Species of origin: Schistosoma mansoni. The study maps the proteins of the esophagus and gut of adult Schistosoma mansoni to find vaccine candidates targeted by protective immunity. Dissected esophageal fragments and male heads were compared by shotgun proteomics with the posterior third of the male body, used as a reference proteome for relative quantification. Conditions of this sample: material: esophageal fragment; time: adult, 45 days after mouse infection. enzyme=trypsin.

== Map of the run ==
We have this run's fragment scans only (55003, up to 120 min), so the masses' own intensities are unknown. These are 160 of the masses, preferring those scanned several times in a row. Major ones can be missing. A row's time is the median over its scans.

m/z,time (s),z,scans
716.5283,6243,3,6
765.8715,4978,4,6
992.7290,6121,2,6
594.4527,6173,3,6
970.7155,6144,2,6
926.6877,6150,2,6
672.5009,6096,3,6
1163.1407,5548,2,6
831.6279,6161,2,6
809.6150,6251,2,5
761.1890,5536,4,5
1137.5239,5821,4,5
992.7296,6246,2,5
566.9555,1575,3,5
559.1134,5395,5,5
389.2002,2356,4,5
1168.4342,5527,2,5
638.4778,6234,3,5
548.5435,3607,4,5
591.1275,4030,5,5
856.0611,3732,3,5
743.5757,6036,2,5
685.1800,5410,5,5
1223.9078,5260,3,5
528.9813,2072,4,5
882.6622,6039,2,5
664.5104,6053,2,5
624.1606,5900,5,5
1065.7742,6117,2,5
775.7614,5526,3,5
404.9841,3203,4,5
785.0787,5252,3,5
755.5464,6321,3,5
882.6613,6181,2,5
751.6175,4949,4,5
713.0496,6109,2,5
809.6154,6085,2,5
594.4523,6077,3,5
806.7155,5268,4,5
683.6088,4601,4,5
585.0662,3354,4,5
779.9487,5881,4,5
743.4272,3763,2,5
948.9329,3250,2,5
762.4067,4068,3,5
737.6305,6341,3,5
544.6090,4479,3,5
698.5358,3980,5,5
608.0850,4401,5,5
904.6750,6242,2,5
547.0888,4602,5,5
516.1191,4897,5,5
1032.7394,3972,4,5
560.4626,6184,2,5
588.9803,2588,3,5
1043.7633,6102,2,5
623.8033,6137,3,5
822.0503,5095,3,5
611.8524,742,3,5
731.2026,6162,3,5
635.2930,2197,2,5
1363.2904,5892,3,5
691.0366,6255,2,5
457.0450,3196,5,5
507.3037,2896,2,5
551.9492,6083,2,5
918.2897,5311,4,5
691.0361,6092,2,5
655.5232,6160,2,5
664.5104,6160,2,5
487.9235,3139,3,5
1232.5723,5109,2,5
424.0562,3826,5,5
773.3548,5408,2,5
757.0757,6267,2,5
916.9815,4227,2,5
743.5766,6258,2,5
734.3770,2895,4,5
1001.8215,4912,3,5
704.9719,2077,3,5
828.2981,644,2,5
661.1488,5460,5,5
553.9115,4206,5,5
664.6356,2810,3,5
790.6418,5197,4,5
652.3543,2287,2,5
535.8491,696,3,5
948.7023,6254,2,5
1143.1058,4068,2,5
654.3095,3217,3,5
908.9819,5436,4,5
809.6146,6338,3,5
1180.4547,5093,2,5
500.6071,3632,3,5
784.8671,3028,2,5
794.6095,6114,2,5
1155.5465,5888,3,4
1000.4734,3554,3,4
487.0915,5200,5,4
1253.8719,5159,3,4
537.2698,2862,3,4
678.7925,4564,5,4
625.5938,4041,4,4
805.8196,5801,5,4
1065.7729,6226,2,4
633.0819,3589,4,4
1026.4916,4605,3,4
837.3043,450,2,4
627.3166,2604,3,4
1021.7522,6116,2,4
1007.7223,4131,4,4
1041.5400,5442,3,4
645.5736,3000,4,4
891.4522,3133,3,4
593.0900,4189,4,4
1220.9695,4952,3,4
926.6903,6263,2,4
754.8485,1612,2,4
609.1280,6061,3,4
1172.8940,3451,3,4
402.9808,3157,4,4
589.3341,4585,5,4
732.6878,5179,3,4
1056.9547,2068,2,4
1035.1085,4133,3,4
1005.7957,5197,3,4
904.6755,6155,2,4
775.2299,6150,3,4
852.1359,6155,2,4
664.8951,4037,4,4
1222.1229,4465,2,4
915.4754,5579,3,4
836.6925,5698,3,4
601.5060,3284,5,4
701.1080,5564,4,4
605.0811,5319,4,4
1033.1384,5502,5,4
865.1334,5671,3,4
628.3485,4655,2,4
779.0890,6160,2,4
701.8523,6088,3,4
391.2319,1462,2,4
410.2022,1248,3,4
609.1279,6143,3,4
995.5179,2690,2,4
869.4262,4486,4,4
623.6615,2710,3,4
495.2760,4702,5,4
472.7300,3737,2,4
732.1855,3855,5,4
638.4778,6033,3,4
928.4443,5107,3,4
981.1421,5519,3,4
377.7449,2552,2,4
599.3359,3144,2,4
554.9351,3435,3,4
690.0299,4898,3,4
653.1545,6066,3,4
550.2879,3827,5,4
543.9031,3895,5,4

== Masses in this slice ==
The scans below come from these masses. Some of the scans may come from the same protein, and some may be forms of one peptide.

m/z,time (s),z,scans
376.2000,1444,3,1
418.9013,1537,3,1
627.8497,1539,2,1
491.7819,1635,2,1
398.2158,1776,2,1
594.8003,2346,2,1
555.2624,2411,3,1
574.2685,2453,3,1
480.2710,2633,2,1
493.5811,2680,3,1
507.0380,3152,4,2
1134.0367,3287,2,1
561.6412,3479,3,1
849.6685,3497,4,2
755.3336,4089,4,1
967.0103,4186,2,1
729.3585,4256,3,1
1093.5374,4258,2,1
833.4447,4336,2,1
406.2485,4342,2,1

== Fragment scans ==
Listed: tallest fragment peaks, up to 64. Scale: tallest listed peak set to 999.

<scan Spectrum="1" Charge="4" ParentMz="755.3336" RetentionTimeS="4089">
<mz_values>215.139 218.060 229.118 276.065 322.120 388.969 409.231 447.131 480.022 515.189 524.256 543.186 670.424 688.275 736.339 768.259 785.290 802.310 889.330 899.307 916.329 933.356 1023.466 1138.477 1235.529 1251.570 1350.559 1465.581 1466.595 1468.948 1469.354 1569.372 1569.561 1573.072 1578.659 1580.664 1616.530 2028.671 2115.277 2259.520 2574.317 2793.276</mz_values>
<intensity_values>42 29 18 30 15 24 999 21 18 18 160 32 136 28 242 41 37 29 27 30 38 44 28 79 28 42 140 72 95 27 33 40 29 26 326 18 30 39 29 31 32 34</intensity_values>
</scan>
Top hit: GC(+57.02)DNLQNMVIDC(+57.02)TTEFLRDPDDPHR
Assignment confidence: 90%
Protein: Family S9 non-peptidase homologue (S09 family) (G4V8R6)
Annotated peaks:
m/z 218.060: b2
m/z 229.118: int. ID
m/z 276.065: int. C(+57.02)D
m/z 409.231: y3
m/z 447.131: b4
m/z 524.256: y4
m/z 543.186: b5-NH3
m/z 688.275: b6
m/z 736.339: y6
m/z 785.290: b7-NH3
m/z 802.310: b7
m/z 916.329: b8-NH3
m/z 933.356: b8

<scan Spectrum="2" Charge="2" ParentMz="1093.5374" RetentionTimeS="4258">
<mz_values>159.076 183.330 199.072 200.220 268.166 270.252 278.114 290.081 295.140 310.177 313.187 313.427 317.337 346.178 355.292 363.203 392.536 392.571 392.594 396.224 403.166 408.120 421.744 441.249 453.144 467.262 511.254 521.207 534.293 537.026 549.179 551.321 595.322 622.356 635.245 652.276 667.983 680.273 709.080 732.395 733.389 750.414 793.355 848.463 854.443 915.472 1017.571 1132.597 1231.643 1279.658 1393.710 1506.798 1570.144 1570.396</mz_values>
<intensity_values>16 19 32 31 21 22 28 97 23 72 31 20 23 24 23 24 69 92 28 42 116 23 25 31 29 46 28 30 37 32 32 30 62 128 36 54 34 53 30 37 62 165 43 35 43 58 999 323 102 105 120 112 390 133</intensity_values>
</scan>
Top hit: GGYC(+57.02)ELLNFDPAVQAQLYK
Assignment confidence: 99%
Protein: alanine transaminase (G4VPX8)
Annotated peaks:
m/z 268.166: int. PAV
m/z 278.114: b3
m/z 290.081: int. C(+57.02)E
m/z 310.177: y2
m/z 313.187: int. AQL
m/z 396.224: int. PAVQ
m/z 403.166: int. C(+57.02)EL
m/z 441.249: int. QAQL
m/z 453.144: int. YC(+57.02)E
m/z 467.262: int. PAVQA
m/z 534.293: y4-NH3
m/z 549.179: b5-H2O
m/z 551.321: y4
m/z 595.322: int. PAVQAQ
m/z 622.356: y5
m/z 652.276: a6
m/z 680.273: b6
m/z 733.389: y6-NH3
m/z 750.414: y6
m/z 793.355: b7
m/z 1017.571: y9
m/z 1132.597: y10
m/z 1279.658: y11
m/z 1393.710: y12
m/z 1506.798: y13

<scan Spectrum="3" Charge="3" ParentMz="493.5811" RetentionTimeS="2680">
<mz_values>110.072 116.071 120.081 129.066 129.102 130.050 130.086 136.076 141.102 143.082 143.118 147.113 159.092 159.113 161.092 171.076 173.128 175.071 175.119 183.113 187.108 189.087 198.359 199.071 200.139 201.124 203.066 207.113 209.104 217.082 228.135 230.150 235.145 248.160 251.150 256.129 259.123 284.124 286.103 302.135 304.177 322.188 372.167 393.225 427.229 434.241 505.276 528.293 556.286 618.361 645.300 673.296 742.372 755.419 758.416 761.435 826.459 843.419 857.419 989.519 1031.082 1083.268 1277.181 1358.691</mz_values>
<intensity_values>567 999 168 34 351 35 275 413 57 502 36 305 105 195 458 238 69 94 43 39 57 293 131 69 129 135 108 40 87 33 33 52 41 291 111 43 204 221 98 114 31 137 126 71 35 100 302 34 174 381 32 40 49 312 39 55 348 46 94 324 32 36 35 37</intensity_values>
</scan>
Top hit: STDSVYAHLAWTK
Assignment confidence: 99%
Protein: Thioredoxin peroxidase (TPx-2, Q9Y0D3)
Annotated peaks:
m/z 110.072: Imm-H
m/z 116.071: y2-NH3++
m/z 129.102: y1-H2O
m/z 130.086: y1-NH3
m/z 136.076: Imm-Y
m/z 147.113: y1
m/z 159.092: Imm-W
m/z 159.113: int. SV-CO
m/z 161.092: a2
m/z 171.076: b2-H2O
m/z 175.071: int. DS-CO
m/z 187.108: int. SV
m/z 189.087: b2
m/z 199.071: int. TD-H2O
m/z 203.066: int. DS
m/z 209.104: int. AH
m/z 217.082: int. TD
m/z 230.150: y2-H2O
m/z 248.160: y2
m/z 251.150: int. HL
m/z 284.124: int. DSV-H2O
m/z 286.103: b3-H2O
m/z 302.135: int. DSV
m/z 322.188: int. AHL
m/z 372.167: int. YAH
m/z 393.225: int. AHLA
m/z 434.241: y3
m/z 505.276: y4
m/z 618.361: y5
m/z 755.419: y6
m/z 826.459: y7
m/z 989.519: y8

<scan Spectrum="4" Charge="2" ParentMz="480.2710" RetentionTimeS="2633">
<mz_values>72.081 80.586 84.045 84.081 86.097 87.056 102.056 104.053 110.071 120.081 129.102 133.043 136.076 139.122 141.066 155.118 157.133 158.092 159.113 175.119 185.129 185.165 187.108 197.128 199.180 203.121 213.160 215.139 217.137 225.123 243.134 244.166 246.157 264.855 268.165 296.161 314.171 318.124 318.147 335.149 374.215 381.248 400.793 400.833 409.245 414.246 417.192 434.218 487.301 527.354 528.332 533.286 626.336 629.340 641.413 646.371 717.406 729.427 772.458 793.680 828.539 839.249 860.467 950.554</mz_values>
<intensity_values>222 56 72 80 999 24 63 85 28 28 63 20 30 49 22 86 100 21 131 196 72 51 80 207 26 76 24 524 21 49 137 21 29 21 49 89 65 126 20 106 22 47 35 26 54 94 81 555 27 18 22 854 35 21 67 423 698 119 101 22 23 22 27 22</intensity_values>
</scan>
Top hit: ELALVVC(+57.02)R
Assignment confidence: 99%
Protein: Family S9 non-peptidase homologue (S09 family) (G4V8R6)
Annotated peaks:
m/z 72.081: Imm-V
m/z 84.045: Imm-E-H2O
m/z 86.097: Imm-L/I
m/z 102.056: a1
m/z 133.043: Imm-C(cam)
m/z 157.133: int. LA-CO
m/z 158.092: y1-NH3
m/z 175.119: y1
m/z 185.129: int. LA
m/z 185.165: int. LV-CO
m/z 213.160: int. LV
m/z 215.139: a2
m/z 225.123: b2-H2O
m/z 243.134: b2
m/z 296.161: b3-H2O
m/z 314.171: b3
m/z 318.124: y2-NH3
m/z 335.149: y2
m/z 409.245: b4-H2O
m/z 417.192: y3-NH3
m/z 434.218: y3
m/z 533.286: y4
m/z 629.340: y5-NH3
m/z 646.371: y5
m/z 717.406: y6

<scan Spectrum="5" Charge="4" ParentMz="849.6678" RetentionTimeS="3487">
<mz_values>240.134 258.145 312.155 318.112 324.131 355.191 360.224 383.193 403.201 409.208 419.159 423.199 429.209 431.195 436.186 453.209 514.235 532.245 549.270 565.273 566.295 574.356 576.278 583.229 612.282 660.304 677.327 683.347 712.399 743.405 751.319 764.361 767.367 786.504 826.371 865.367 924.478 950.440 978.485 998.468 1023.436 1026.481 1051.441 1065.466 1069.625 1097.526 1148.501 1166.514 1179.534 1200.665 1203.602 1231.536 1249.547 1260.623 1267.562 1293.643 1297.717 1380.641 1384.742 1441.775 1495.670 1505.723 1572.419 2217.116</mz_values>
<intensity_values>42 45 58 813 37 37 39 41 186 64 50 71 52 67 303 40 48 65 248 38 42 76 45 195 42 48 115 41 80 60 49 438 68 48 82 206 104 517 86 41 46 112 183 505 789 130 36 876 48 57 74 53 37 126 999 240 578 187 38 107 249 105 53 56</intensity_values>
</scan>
Top hit: HGEVC(+57.02)PANWKPNSATIKPDPVASLSYFSSVH
Assignment confidence: 99%
Protein: Thioredoxin peroxidase (TPx-2, Q9Y0D3)
Annotated peaks:
m/z 324.131: b3
m/z 423.199: b4
m/z 429.209: y4
m/z 549.270: y10++
m/z 576.278: y5
m/z 583.229: b5
m/z 751.319: b7
m/z 826.371: y7
m/z 865.367: b8
m/z 924.478: y17++
m/z 1026.481: y9
m/z 1051.441: b9
m/z 1097.526: y10
m/z 1179.534: b10
m/z 1293.643: y12
m/z 1505.723: y14
m/z 2217.116: y21
Likely also present: GSIGSPMPGELVTINVK [z=2] - b3 258.145, y3 360.224, y5 574.356, y7 786.504, y10 1069.625, y11 1200.665, y12 1297.717, y13 1384.742, y14 1441.775

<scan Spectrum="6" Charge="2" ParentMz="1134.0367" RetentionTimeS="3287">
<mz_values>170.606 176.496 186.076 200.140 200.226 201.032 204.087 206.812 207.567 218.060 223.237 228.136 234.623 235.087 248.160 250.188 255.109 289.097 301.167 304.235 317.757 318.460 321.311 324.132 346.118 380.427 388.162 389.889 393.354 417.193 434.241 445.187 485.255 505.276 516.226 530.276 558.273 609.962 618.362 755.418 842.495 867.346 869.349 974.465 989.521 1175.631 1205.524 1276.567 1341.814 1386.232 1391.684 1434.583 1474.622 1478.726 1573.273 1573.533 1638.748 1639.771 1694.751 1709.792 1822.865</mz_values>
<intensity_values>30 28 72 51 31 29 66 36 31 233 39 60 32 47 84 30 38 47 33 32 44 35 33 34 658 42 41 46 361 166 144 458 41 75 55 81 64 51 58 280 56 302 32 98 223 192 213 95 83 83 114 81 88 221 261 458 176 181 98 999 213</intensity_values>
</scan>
Compared with scan 3, this peptide measures about 788.34 Da heavier. The peaks in common include scan 3's y2, y3, y4, y5, y6 and y8.
Top hit: GC(+57.02)QVIAC(+57.02)STDSVYAHLAWTK
Assignment confidence: 99%
Protein: Thioredoxin peroxidase (TPx-2, Q9Y0D3)
Annotated peaks:
m/z 200.140: int. QV-CO
m/z 218.060: b2
m/z 228.136: int. QV
m/z 248.160: y2
m/z 289.097: int. C(+57.02)Q
m/z 346.118: b3
m/z 388.162: int. C(+57.02)QV
m/z 417.193: a4
m/z 434.241: y3
m/z 445.187: b4
m/z 505.276: y4
m/z 530.276: a5
m/z 558.273: b5
m/z 618.362: y5
m/z 755.418: y6
m/z 989.521: y8
m/z 1175.631: y10
m/z 1391.684: y12
m/z 1478.726: y13
m/z 1638.748: y14
m/z 1709.792: y15
m/z 1822.865: y16

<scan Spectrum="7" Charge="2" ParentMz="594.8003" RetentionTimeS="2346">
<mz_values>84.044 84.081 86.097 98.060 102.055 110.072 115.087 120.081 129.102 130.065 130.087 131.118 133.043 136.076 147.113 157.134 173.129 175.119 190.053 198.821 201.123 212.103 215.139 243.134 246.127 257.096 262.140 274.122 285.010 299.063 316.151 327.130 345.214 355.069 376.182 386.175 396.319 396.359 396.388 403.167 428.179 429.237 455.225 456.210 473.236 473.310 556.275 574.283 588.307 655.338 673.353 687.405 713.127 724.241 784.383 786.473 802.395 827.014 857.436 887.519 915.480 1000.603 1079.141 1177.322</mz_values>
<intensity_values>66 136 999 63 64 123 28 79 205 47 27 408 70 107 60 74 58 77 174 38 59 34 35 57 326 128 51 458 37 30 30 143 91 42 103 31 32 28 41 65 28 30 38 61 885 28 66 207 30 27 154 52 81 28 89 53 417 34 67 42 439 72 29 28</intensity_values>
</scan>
Top hit: LC(+57.02)IEVTPNDK
Assignment confidence: 99%
Protein: ATP-binding cassette, sub-family E (Oabp),member, putative (A0A3Q0KKN9)
Annotated peaks:
m/z 84.044: Imm-E-H2O
m/z 84.081: Imm-K-NH3
m/z 86.097: Imm-L/I
m/z 102.055: Imm-E
m/z 129.102: y1-H2O
m/z 130.087: y1-NH3
m/z 133.043: Imm-C(cam)
m/z 147.113: y1
m/z 173.129: int. VT-CO
m/z 201.123: int. VT
m/z 212.103: int. PN
m/z 215.139: int. IE-CO
m/z 243.134: int. IE
m/z 246.127: a2
m/z 262.140: y2
m/z 274.122: b2
m/z 327.130: int. PND
m/z 376.182: y3
m/z 403.167: int. C(+57.02)IE
m/z 428.179: int. TPND
m/z 455.225: y4-H2O
m/z 456.210: y4-NH3
m/z 473.236: y4
m/z 556.275: y5-H2O
m/z 574.283: y5
m/z 655.338: y6-H2O
m/z 673.353: y6
m/z 784.383: y7-H2O
m/z 802.395: y7
m/z 915.480: y8

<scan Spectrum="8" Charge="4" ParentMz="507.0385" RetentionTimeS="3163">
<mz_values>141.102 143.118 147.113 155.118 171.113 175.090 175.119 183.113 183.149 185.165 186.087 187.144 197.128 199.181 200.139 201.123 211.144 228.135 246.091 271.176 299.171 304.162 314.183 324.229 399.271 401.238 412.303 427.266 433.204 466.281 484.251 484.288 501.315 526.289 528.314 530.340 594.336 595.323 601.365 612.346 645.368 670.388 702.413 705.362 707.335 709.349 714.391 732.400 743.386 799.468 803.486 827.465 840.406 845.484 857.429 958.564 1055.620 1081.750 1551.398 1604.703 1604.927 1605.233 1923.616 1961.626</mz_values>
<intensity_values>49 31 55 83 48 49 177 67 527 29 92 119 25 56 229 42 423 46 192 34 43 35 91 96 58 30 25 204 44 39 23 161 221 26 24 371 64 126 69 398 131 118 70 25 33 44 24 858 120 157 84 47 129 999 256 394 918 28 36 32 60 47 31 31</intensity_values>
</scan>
Top hit: KAGGLGQMNIPLLSDKNLR
Assignment confidence: 99%
Protein: Thioredoxin peroxidase (TPx-2, Q9Y0D3)
Annotated peaks:
m/z 143.118: int. GL-CO
m/z 171.113: int. GL
m/z 175.119: y1
m/z 183.113: b2-NH3
m/z 183.149: int. IP-CO
m/z 186.087: int. GQ
m/z 200.139: b2
m/z 201.123: int. LS
m/z 211.144: int. IP
m/z 228.135: int. NI
m/z 246.091: int. MN
m/z 271.176: y2-NH3
m/z 299.171: int. LGQ
m/z 314.183: b4
m/z 324.229: int. IPL
m/z 399.271: a5
m/z 427.266: b5
m/z 466.281: b6-H2O
m/z 484.288: b6
m/z 526.289: int. PLLSD
m/z 528.314: y9++
m/z 530.340: y4
m/z 594.336: b7-H2O
m/z 595.323: b7-NH3
m/z 612.346: b7
m/z 645.368: y5
m/z 714.391: y6-H2O
m/z 732.400: y6
m/z 743.386: b8
m/z 827.465: y7-H2O
m/z 840.406: b9-NH3
m/z 845.484: y7
m/z 857.429: b9
m/z 958.564: y8
m/z 1055.620: y9

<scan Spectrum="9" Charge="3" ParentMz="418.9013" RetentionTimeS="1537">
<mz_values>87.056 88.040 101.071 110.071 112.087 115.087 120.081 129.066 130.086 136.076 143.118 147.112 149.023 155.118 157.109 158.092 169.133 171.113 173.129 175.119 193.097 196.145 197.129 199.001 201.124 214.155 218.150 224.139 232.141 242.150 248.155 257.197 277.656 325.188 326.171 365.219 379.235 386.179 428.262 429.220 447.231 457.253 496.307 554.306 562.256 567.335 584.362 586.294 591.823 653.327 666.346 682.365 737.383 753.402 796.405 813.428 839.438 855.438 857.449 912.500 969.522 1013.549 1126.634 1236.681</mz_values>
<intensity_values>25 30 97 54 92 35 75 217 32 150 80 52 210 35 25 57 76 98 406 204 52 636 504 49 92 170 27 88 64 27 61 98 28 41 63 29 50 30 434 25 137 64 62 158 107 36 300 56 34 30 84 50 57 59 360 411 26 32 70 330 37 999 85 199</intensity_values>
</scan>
Top hit: QITVNDRPVGR
Assignment confidence: 99%
Protein: Thioredoxin peroxidase (TPx-2, Q9Y0D3)
Annotated peaks:
m/z 87.056: Imm-N
m/z 88.040: Imm-D
m/z 101.071: a1
m/z 112.087: Imm-R-NH3
m/z 157.109: y1-H2O
m/z 158.092: y1-NH3
m/z 169.133: int. PV-CO
m/z 173.129: int. TV-CO
m/z 175.119: y1
m/z 197.129: int. PV
m/z 201.124: int. TV
m/z 214.155: a2
m/z 224.139: b2-H2O
m/z 232.141: y2
m/z 242.150: b2
m/z 325.188: b3-H2O
m/z 326.171: b3-NH3
m/z 386.179: int. NDR
m/z 428.262: y4
m/z 567.335: y5-NH3
m/z 584.362: y5
m/z 653.327: b6-H2O
m/z 682.365: y6-NH3
m/z 796.405: y7-NH3
m/z 813.428: y7
m/z 912.500: y8
m/z 1013.549: y9
m/z 1126.634: y10

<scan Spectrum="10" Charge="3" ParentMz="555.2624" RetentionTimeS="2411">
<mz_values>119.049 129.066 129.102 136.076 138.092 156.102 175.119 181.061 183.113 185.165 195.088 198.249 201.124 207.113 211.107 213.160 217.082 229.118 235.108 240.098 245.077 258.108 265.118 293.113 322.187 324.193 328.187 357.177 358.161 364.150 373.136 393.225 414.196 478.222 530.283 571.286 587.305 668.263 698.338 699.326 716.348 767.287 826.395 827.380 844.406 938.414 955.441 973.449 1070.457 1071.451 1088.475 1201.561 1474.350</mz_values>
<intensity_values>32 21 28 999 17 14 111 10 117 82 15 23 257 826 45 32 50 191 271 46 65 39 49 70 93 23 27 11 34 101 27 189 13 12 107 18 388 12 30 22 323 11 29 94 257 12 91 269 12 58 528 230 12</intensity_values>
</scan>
Top hit: AYEVLDEQEGHAFR
Assignment confidence: 99%
Protein: Thioredoxin peroxidase (TPx-2, Q9Y0D3)
Annotated peaks:
m/z 136.076: Imm-Y
m/z 175.119: y1
m/z 185.165: int. VL-CO
m/z 195.088: int. GH
m/z 201.124: int. EV-CO
m/z 207.113: a2
m/z 211.107: int. EV-H2O
m/z 213.160: int. VL
m/z 217.082: int. DE-CO
m/z 229.118: int. EV
m/z 235.108: b2
m/z 240.098: int. EQ-H2O
m/z 245.077: int. DE
m/z 258.108: int. EQ
m/z 265.118: int. YE-CO
m/z 293.113: int. YE
m/z 322.187: y2
m/z 328.187: int. VLD
m/z 358.161: int. LDE
m/z 364.150: b3
m/z 373.136: int. DEQ
m/z 393.225: y3
m/z 414.196: y7-NH3++
m/z 478.222: y8-H2O++
m/z 530.283: y4
m/z 587.305: y5
m/z 698.338: y6-H2O
m/z 699.326: y6-NH3
m/z 716.348: y6
m/z 826.395: y7-H2O
m/z 827.380: y7-NH3
m/z 844.406: y7
m/z 955.441: y8-H2O
m/z 973.449: y8
m/z 1070.457: y9-H2O
m/z 1071.451: y9-NH3
m/z 1088.475: y9
m/z 1201.561: y10

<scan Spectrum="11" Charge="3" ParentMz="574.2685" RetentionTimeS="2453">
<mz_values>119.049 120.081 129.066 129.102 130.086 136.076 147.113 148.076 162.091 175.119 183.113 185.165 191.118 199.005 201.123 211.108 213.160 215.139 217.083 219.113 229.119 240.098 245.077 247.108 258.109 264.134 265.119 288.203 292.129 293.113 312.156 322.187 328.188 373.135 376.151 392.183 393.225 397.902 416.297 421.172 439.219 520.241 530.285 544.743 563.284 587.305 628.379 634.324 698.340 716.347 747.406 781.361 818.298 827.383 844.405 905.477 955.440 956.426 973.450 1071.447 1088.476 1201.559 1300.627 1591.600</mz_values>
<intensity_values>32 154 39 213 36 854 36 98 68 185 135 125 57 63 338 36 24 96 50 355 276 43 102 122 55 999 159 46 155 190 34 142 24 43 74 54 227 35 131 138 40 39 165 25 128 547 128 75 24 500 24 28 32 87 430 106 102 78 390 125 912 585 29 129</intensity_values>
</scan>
Against scan 10, the neutral mass is about 57.02 Da heavier. Shared peaks include that scan's y3, y4, y5, y6, y7, y8, y9 and y10. Shifted by that mass: that scan's b2 to 292.129, b3 to 421.172.
Top hit: (+57.02)-AYEVLDEQEGHAFR
Assignment confidence: 85%
Protein: Thioredoxin peroxidase (TPx-2, Q9Y0D3)
Annotated peaks:
m/z 120.081: Imm-F
m/z 129.066: b1
m/z 136.076: Imm-Y
m/z 175.119: y1
m/z 185.165: int. VL-CO
m/z 191.118: int. AF-CO
m/z 201.123: int. EV-CO
m/z 211.108: int. EV-H2O
m/z 213.160: int. VL
m/z 217.083: int. DE-CO
m/z 219.113: int. AF
m/z 229.119: int. EV
m/z 240.098: int. EQ-H2O
m/z 245.077: int. DE
m/z 258.109: int. EQ
m/z 264.134: a2
m/z 265.119: int. YE-CO
m/z 292.129: b2
m/z 293.113: int. YE
m/z 322.187: y2
m/z 328.188: int. VLD
m/z 373.135: int. DEQ
m/z 392.183: int. YEV
m/z 393.225: y3
m/z 421.172: b3
m/z 520.241: b4
m/z 530.285: y4
m/z 544.743: y9++
m/z 587.305: y5
m/z 698.340: y6-H2O
m/z 716.347: y6
m/z 827.383: y7-NH3
m/z 844.405: y7
m/z 955.440: y8-H2O
m/z 956.426: y8-NH3
m/z 973.450: y8
m/z 1071.447: y9-NH3
m/z 1088.476: y9
m/z 1201.559: y10
m/z 1300.627: y11

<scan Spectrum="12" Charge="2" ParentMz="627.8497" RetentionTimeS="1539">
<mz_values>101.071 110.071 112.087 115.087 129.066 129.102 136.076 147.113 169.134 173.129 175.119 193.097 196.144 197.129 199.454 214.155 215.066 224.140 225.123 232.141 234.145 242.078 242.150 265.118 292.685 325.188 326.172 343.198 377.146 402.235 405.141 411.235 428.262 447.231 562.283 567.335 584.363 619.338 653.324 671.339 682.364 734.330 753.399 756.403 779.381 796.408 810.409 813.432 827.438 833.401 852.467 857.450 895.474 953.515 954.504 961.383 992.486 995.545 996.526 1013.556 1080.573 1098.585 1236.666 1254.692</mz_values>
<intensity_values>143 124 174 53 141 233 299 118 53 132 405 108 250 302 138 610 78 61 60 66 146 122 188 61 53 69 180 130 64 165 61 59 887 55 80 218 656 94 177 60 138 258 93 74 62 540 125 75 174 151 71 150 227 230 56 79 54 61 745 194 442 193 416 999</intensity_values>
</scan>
Same neutral mass as scan 9, at another charge and at about the same time. The peaks in common include that scan's b2, y1, y2, y4, y5, y7 and y9.
Top hit: QITVNDRPVGR
Assignment confidence: 99%
Protein: Thioredoxin peroxidase (TPx-2, Q9Y0D3)
Annotated peaks:
m/z 101.071: a1
m/z 112.087: Imm-R-NH3
m/z 169.134: int. PV-CO
m/z 175.119: y1
m/z 197.129: int. PV
m/z 214.155: a2
m/z 224.140: b2-H2O
m/z 225.123: b2-NH3
m/z 232.141: y2
m/z 242.150: b2
m/z 292.685: y5++
m/z 325.188: b3-H2O
m/z 326.172: b3-NH3
m/z 343.198: b3
m/z 411.235: y4-NH3
m/z 428.262: y4
m/z 567.335: y5-NH3
m/z 584.363: y5
m/z 619.338: precursor-NH3++
m/z 653.324: b6-H2O
m/z 671.339: b6
m/z 682.364: y6-NH3
m/z 796.408: y7-NH3
m/z 810.409: b7-NH3
m/z 813.432: y7
m/z 827.438: b7
m/z 895.474: y8-NH3
m/z 995.545: y9-H2O
m/z 996.526: y9-NH3
m/z 1013.556: y9
m/z 1080.573: b10
m/z 1254.692: precursor

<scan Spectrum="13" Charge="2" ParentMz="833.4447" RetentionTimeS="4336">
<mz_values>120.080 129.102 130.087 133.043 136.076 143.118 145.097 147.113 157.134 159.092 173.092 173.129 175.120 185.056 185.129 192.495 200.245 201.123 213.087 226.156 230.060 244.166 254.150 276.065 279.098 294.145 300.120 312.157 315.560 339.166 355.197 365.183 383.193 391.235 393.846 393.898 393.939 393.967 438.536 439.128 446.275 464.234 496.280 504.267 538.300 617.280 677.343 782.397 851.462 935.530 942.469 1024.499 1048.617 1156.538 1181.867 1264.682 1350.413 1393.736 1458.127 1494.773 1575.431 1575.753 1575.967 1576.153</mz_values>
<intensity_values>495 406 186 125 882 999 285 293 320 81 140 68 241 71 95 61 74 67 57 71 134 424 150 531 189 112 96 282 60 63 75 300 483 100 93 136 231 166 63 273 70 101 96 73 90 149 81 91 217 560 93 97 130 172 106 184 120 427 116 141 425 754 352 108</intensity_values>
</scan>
Top hit: (-17.03)-QVTALATFPHLLEDK
Assignment confidence: 90%
Protein: alanine transaminase (G4VPX8)
Annotated peaks:
m/z 120.080: Imm-F
m/z 129.102: y1-H2O
m/z 130.087: y1-NH3
m/z 147.113: y1
m/z 294.145: b3-H2O
m/z 312.157: b3
m/z 355.197: a4
m/z 365.183: b4-H2O
m/z 383.193: b4
m/z 496.280: b5
m/z 504.267: y4
m/z 851.462: y7

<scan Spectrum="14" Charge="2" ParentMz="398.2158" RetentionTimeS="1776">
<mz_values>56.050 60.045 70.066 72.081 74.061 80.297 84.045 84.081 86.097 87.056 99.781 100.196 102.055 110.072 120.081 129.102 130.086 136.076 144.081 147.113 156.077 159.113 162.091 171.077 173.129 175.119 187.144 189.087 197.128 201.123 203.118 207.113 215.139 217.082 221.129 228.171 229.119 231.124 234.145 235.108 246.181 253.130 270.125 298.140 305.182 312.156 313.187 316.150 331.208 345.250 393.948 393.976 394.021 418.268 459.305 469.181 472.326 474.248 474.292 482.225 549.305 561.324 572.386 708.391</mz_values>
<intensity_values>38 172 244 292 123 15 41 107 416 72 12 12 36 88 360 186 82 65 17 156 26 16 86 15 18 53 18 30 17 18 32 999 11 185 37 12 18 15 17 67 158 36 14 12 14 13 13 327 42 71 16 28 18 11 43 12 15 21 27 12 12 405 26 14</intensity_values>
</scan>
Top hit: SFSEVVK
Assignment confidence: 99%
Protein: alanine transaminase (G4VPX8)
Annotated peaks:
m/z 60.045: a1
m/z 72.081: Imm-V
m/z 84.045: Imm-E-H2O
m/z 84.081: Imm-K-NH3
m/z 102.055: Imm-E
m/z 120.081: Imm-F
m/z 129.102: y1-H2O
m/z 130.086: y1-NH3
m/z 147.113: y1
m/z 189.087: int. SE-CO
m/z 201.123: int. EV-CO
m/z 207.113: a2
m/z 217.082: int. SE
m/z 228.171: y2-H2O
m/z 229.119: int. EV
m/z 235.108: b2
m/z 246.181: y2
m/z 298.140: int. SEV-H2O
m/z 316.150: int. SEV
m/z 345.250: y3
m/z 474.292: y4
m/z 561.324: y5
m/z 708.391: y6

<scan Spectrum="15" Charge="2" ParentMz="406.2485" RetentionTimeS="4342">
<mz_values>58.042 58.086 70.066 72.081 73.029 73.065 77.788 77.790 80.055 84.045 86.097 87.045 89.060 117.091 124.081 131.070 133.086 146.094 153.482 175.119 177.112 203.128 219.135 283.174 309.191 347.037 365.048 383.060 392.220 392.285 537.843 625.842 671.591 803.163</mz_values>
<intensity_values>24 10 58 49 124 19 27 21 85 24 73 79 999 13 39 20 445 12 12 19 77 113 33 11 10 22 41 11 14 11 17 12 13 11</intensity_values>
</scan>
Top hit: no peptide assigned

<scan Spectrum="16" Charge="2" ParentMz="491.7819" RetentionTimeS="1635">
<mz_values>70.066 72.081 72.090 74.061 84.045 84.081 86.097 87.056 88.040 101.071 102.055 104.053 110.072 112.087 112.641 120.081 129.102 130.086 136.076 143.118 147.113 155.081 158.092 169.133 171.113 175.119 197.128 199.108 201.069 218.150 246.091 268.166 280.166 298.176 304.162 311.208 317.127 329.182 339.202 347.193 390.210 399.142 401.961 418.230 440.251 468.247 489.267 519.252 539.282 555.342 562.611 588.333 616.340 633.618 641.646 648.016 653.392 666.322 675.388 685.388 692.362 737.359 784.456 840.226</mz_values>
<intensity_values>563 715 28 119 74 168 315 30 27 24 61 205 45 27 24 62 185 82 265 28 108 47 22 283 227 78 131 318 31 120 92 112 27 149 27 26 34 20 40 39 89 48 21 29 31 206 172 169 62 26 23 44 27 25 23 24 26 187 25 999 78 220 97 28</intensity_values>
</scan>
Top hit: TPVPVAAEAK
Assignment confidence: 99%
Protein: Mannosyl-oligosaccharide glucosidase (A0A3Q0KDF2)
Annotated peaks:
m/z 70.066: Imm-P
m/z 72.081: Imm-V
m/z 74.061: a1
m/z 84.045: Imm-E-H2O
m/z 84.081: Imm-K-NH3
m/z 102.055: Imm-E
m/z 129.102: y1-H2O
m/z 130.086: y1-NH3
m/z 147.113: y1
m/z 169.133: int. PV-CO
m/z 171.113: a2
m/z 197.128: int. PV
m/z 199.108: b2
m/z 218.150: y2
m/z 268.166: int. PVA
m/z 280.166: b3-H2O
m/z 298.176: b3
m/z 329.182: y3-H2O
m/z 339.202: int. PVAA
m/z 347.193: y3
m/z 418.230: y4
m/z 468.247: int. PVAAE
m/z 489.267: y5
m/z 539.282: int. PVAAEA
m/z 588.333: y6
m/z 685.388: y7
m/z 784.456: y8
Likely also present: MNAFEGGTR [z=2] - y1 175.119, b2 246.091, b3 317.127, y4 390.210, y5 519.252, y6 666.322, y7 737.359

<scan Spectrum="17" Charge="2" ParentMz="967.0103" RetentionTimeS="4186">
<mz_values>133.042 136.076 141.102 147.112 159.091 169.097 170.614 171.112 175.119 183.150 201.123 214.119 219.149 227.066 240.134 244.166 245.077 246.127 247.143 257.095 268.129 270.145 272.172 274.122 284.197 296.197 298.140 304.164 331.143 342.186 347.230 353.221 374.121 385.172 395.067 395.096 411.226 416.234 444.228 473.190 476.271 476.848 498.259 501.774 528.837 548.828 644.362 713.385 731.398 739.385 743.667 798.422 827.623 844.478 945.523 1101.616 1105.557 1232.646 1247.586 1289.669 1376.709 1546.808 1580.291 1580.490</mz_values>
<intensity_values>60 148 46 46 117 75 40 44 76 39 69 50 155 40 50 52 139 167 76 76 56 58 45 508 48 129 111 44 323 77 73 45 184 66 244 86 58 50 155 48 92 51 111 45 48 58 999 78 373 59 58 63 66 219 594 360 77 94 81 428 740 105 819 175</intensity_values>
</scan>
Top hit: LC(+57.02)LGLSGMGVTLSPAELSK
Assignment confidence: 99%
Protein: Putative centaurin alpha (A0A3Q0KKI3)
Annotated peaks:
m/z 133.042: Imm-C(cam)
m/z 141.102: int. PA-CO
m/z 147.112: y1
m/z 169.097: int. PA
m/z 171.112: int. LG
m/z 201.123: int. LS
m/z 246.127: a2
m/z 274.122: b2
m/z 284.197: int. LGL
m/z 298.140: int. PAE
m/z 331.143: int. C(+57.02)LG
m/z 347.230: y3
m/z 385.172: int. SPAE
m/z 411.226: int. PAEL
m/z 416.234: a4
m/z 444.228: b4
m/z 476.271: y4
m/z 498.259: int. PAELS
m/z 644.362: y6
m/z 713.385: y7-H2O
m/z 731.398: y7
m/z 844.478: y8
m/z 945.523: y9
m/z 1101.616: y11
m/z 1232.646: y12
m/z 1289.669: b13
m/z 1376.709: y14
m/z 1546.808: y16

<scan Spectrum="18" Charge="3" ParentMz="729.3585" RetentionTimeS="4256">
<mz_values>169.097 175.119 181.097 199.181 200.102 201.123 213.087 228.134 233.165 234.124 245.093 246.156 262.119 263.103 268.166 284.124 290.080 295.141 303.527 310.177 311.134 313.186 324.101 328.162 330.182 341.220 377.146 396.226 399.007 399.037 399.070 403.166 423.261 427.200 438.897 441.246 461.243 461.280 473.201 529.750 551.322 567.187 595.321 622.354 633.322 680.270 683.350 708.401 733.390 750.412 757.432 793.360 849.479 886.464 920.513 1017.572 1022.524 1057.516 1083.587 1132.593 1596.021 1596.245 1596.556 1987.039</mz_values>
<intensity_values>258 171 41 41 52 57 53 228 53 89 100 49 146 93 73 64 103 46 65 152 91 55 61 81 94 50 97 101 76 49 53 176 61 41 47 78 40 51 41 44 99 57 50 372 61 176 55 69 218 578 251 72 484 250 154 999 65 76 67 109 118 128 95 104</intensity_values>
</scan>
Same neutral mass as scan 2, in a different charge state and at about the same time. The peaks in common include scan 2's b6, b7, y2, y4, y5, y6, y9 and y10.
Top hit: GGYC(+57.02)ELLNFDPAVQAQLYK
Assignment confidence: 99%
Protein: alanine transaminase (G4VPX8)
Annotated peaks:
m/z 169.097: int. PA
m/z 200.102: int. QA
m/z 213.087: int. DP
m/z 228.134: int. LN
m/z 234.124: int. NF-CO
m/z 262.119: int. NF
m/z 263.103: int. FD
m/z 268.166: int. PAV
m/z 284.124: int. DPA
m/z 290.080: int. C(+57.02)E
m/z 310.177: y2
m/z 313.186: int. AQL
m/z 324.101: int. YC(+57.02)
m/z 328.162: int. QAQ
m/z 341.220: int. LLN
m/z 377.146: int. NFD
m/z 396.226: int. PAVQ
m/z 403.166: int. C(+57.02)EL
m/z 423.261: y3
m/z 441.246: int. QAQL
m/z 551.322: y4
m/z 567.187: b5
m/z 595.321: int. PAVQAQ
m/z 622.354: y5
m/z 680.270: b6
m/z 733.390: y6-NH3
m/z 750.412: y6
m/z 793.360: b7
m/z 849.479: y7
m/z 920.513: y8
m/z 1017.572: y9
m/z 1132.593: y10

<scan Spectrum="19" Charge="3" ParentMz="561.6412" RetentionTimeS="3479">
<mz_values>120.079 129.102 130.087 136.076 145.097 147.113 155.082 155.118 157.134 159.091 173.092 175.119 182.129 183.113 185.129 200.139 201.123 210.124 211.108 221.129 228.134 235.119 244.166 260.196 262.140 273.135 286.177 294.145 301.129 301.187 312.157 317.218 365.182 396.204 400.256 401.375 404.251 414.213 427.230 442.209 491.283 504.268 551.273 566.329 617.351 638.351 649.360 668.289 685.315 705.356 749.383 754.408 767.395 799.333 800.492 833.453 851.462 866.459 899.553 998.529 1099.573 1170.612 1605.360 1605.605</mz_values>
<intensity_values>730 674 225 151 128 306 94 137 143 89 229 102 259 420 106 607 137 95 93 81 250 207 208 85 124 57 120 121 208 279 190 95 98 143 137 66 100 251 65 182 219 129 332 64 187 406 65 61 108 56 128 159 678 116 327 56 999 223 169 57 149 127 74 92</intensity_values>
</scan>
Against scan 13, this peptide measures about 17.03 Da heavier. Shared peaks include scan 13's y1, y4 and y7.
Top hit: QVTALATFPHLLEDK
Assignment confidence: 99%
Protein: alanine transaminase (G4VPX8)
Annotated peaks:
m/z 120.079: Imm-F
m/z 129.102: y1-H2O
m/z 130.087: y1-NH3
m/z 145.097: int. TA-CO
m/z 147.113: y1
m/z 155.082: int. TA-H2O
m/z 157.134: int. AL-CO
m/z 173.092: int. TA
m/z 183.113: int. VT-H2O
m/z 185.129: int. AL
m/z 200.139: a2
m/z 201.123: int. VT
m/z 210.124: b2-H2O
m/z 211.108: b2-NH3
m/z 228.134: b2
m/z 235.119: int. PH
m/z 262.140: y2
m/z 286.177: int. TAL
m/z 301.187: a3
m/z 312.157: b3-NH3
m/z 504.268: y4
m/z 566.329: b6-H2O
m/z 617.351: y5
m/z 705.356: int. PHLLED
m/z 754.408: y6
m/z 833.453: y7-H2O
m/z 851.462: y7
m/z 998.529: y8
m/z 1099.573: y9
m/z 1170.612: y10
Likely also present: NIQAEEMVEFSSGLK [z=3] - y2 260.196, y3 317.218, y4 404.251, b4 427.230, y5 491.283, y6 638.351, b6 685.315, y7 767.395, y8 866.459

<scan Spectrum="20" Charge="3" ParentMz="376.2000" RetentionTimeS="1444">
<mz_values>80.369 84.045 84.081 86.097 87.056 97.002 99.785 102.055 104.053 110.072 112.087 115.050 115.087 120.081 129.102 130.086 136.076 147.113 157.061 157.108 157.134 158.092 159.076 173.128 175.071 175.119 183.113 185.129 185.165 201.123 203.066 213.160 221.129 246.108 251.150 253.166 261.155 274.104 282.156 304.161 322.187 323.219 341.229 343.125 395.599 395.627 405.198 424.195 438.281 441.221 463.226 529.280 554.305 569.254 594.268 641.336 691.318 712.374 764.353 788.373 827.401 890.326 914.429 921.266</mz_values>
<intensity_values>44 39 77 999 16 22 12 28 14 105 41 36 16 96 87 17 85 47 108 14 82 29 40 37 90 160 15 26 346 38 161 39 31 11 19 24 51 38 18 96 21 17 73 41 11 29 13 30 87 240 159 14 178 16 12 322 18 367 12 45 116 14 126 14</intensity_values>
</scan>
Top hit: VISDASLHER
Assignment confidence: 99%
Protein: Mannosyl-oligosaccharide glucosidase (A0A3Q0KDF2)
Annotated peaks:
m/z 84.045: Imm-E-H2O
m/z 86.097: Imm-L/I
m/z 102.055: Imm-E
m/z 110.072: Imm-H
m/z 112.087: Imm-R-NH3
m/z 157.108: y1-H2O
m/z 158.092: y1-NH3
m/z 159.076: int. AS
m/z 173.128: int. IS-CO
m/z 175.071: int. SD-CO
m/z 175.119: y1
m/z 183.113: int. IS-H2O
m/z 185.165: a2
m/z 201.123: int. IS
m/z 203.066: int. SD
m/z 213.160: b2
m/z 251.150: int. LH
m/z 274.104: int. SDA
m/z 304.161: y2
m/z 405.198: y7-H2O++
m/z 424.195: y3-NH3
m/z 441.221: y3
m/z 554.305: y4
m/z 641.336: y5
m/z 712.374: y6
m/z 827.401: y7
m/z 914.429: y8
Likely also present: ALRPPMSNSR [z=3] - b2 185.129, b3 341.229, b4 438.281, y4 463.226, y5 594.268, y6 691.318, y7 788.373

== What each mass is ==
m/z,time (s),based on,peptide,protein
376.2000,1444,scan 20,VISDASLHER,Mannosyl-oligosaccharide glucosidase (A0A3Q0KDF2)
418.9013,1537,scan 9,QITVNDRPVGR,TPx-2
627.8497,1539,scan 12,QITVNDRPVGR,TPx-2
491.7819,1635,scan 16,TPVPVAAEAK,Mannosyl-oligosaccharide glucosidase (A0A3Q0KDF2)
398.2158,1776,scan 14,SFSEVVK,alanine transaminase (G4VPX8)
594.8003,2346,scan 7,LC(+57.02)IEVTPNDK,"ATP-binding cassette, sub-family E (Oabp),member, putative (A0A3Q0KKN9)"
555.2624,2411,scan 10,AYEVLDEQEGHAFR,TPx-2
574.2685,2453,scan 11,(+57.02)-AYEVLDEQEGHAFR,TPx-2
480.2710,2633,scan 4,ELALVVC(+57.02)R,Family S9 non-peptidase homologue (S09 family) (G4V8R6)
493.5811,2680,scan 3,STDSVYAHLAWTK,TPx-2
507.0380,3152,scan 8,KAGGLGQMNIPLLSDKNLR,TPx-2
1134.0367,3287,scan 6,GC(+57.02)QVIAC(+57.02)STDSVYAHLAWTK,TPx-2
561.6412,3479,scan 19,QVTALATFPHLLEDK,alanine transaminase (G4VPX8)
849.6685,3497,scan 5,HGEVC(+57.02)PANWKPNSATIKPDPVASLSYFSSVH,TPx-2
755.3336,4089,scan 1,GC(+57.02)DNLQNMVIDC(+57.02)TTEFLRDPDDPHR,Family S9 non-peptidase homologue (S09 family) (G4V8R6)
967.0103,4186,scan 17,LC(+57.02)LGLSGMGVTLSPAELSK,Putative centaurin alpha (A0A3Q0KKI3)
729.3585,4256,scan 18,GGYC(+57.02)ELLNFDPAVQAQLYK,alanine transaminase (G4VPX8)
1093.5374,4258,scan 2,GGYC(+57.02)ELLNFDPAVQAQLYK,alanine transaminase (G4VPX8)
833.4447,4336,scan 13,(-17.03)-QVTALATFPHLLEDK,alanine transaminase (G4VPX8)
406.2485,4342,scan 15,unknown,-

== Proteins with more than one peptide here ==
- Scans 1 and 4: 2 peptides of Family S9 non-peptidase homologue (S09 family) (G4V8R6). These scans cover residues 43-67 and 74-81 of its 105 residues.
- Scans 2, 13, 14, 18 and 19: 3 peptides of alanine transaminase (G4VPX8). These scans cover residues 43-49, 68-82 and 309-327 of its 481 residues.
- Scans 3, 5, 6, 8, 9, 10, 11 and 12: 6 peptides of Thioredoxin peroxidase (TPx-2, Q9Y0D3). These scans cover residues 65-84, 88-106, 110-123, 136-146 and 164-194 of its 194 residues.
- Scans 16 and 20: 2 peptides of Mannosyl-oligosaccharide glucosidase (A0A3Q0KDF2). These scans cover residues 113-122 and 812-821 of its 877 residues.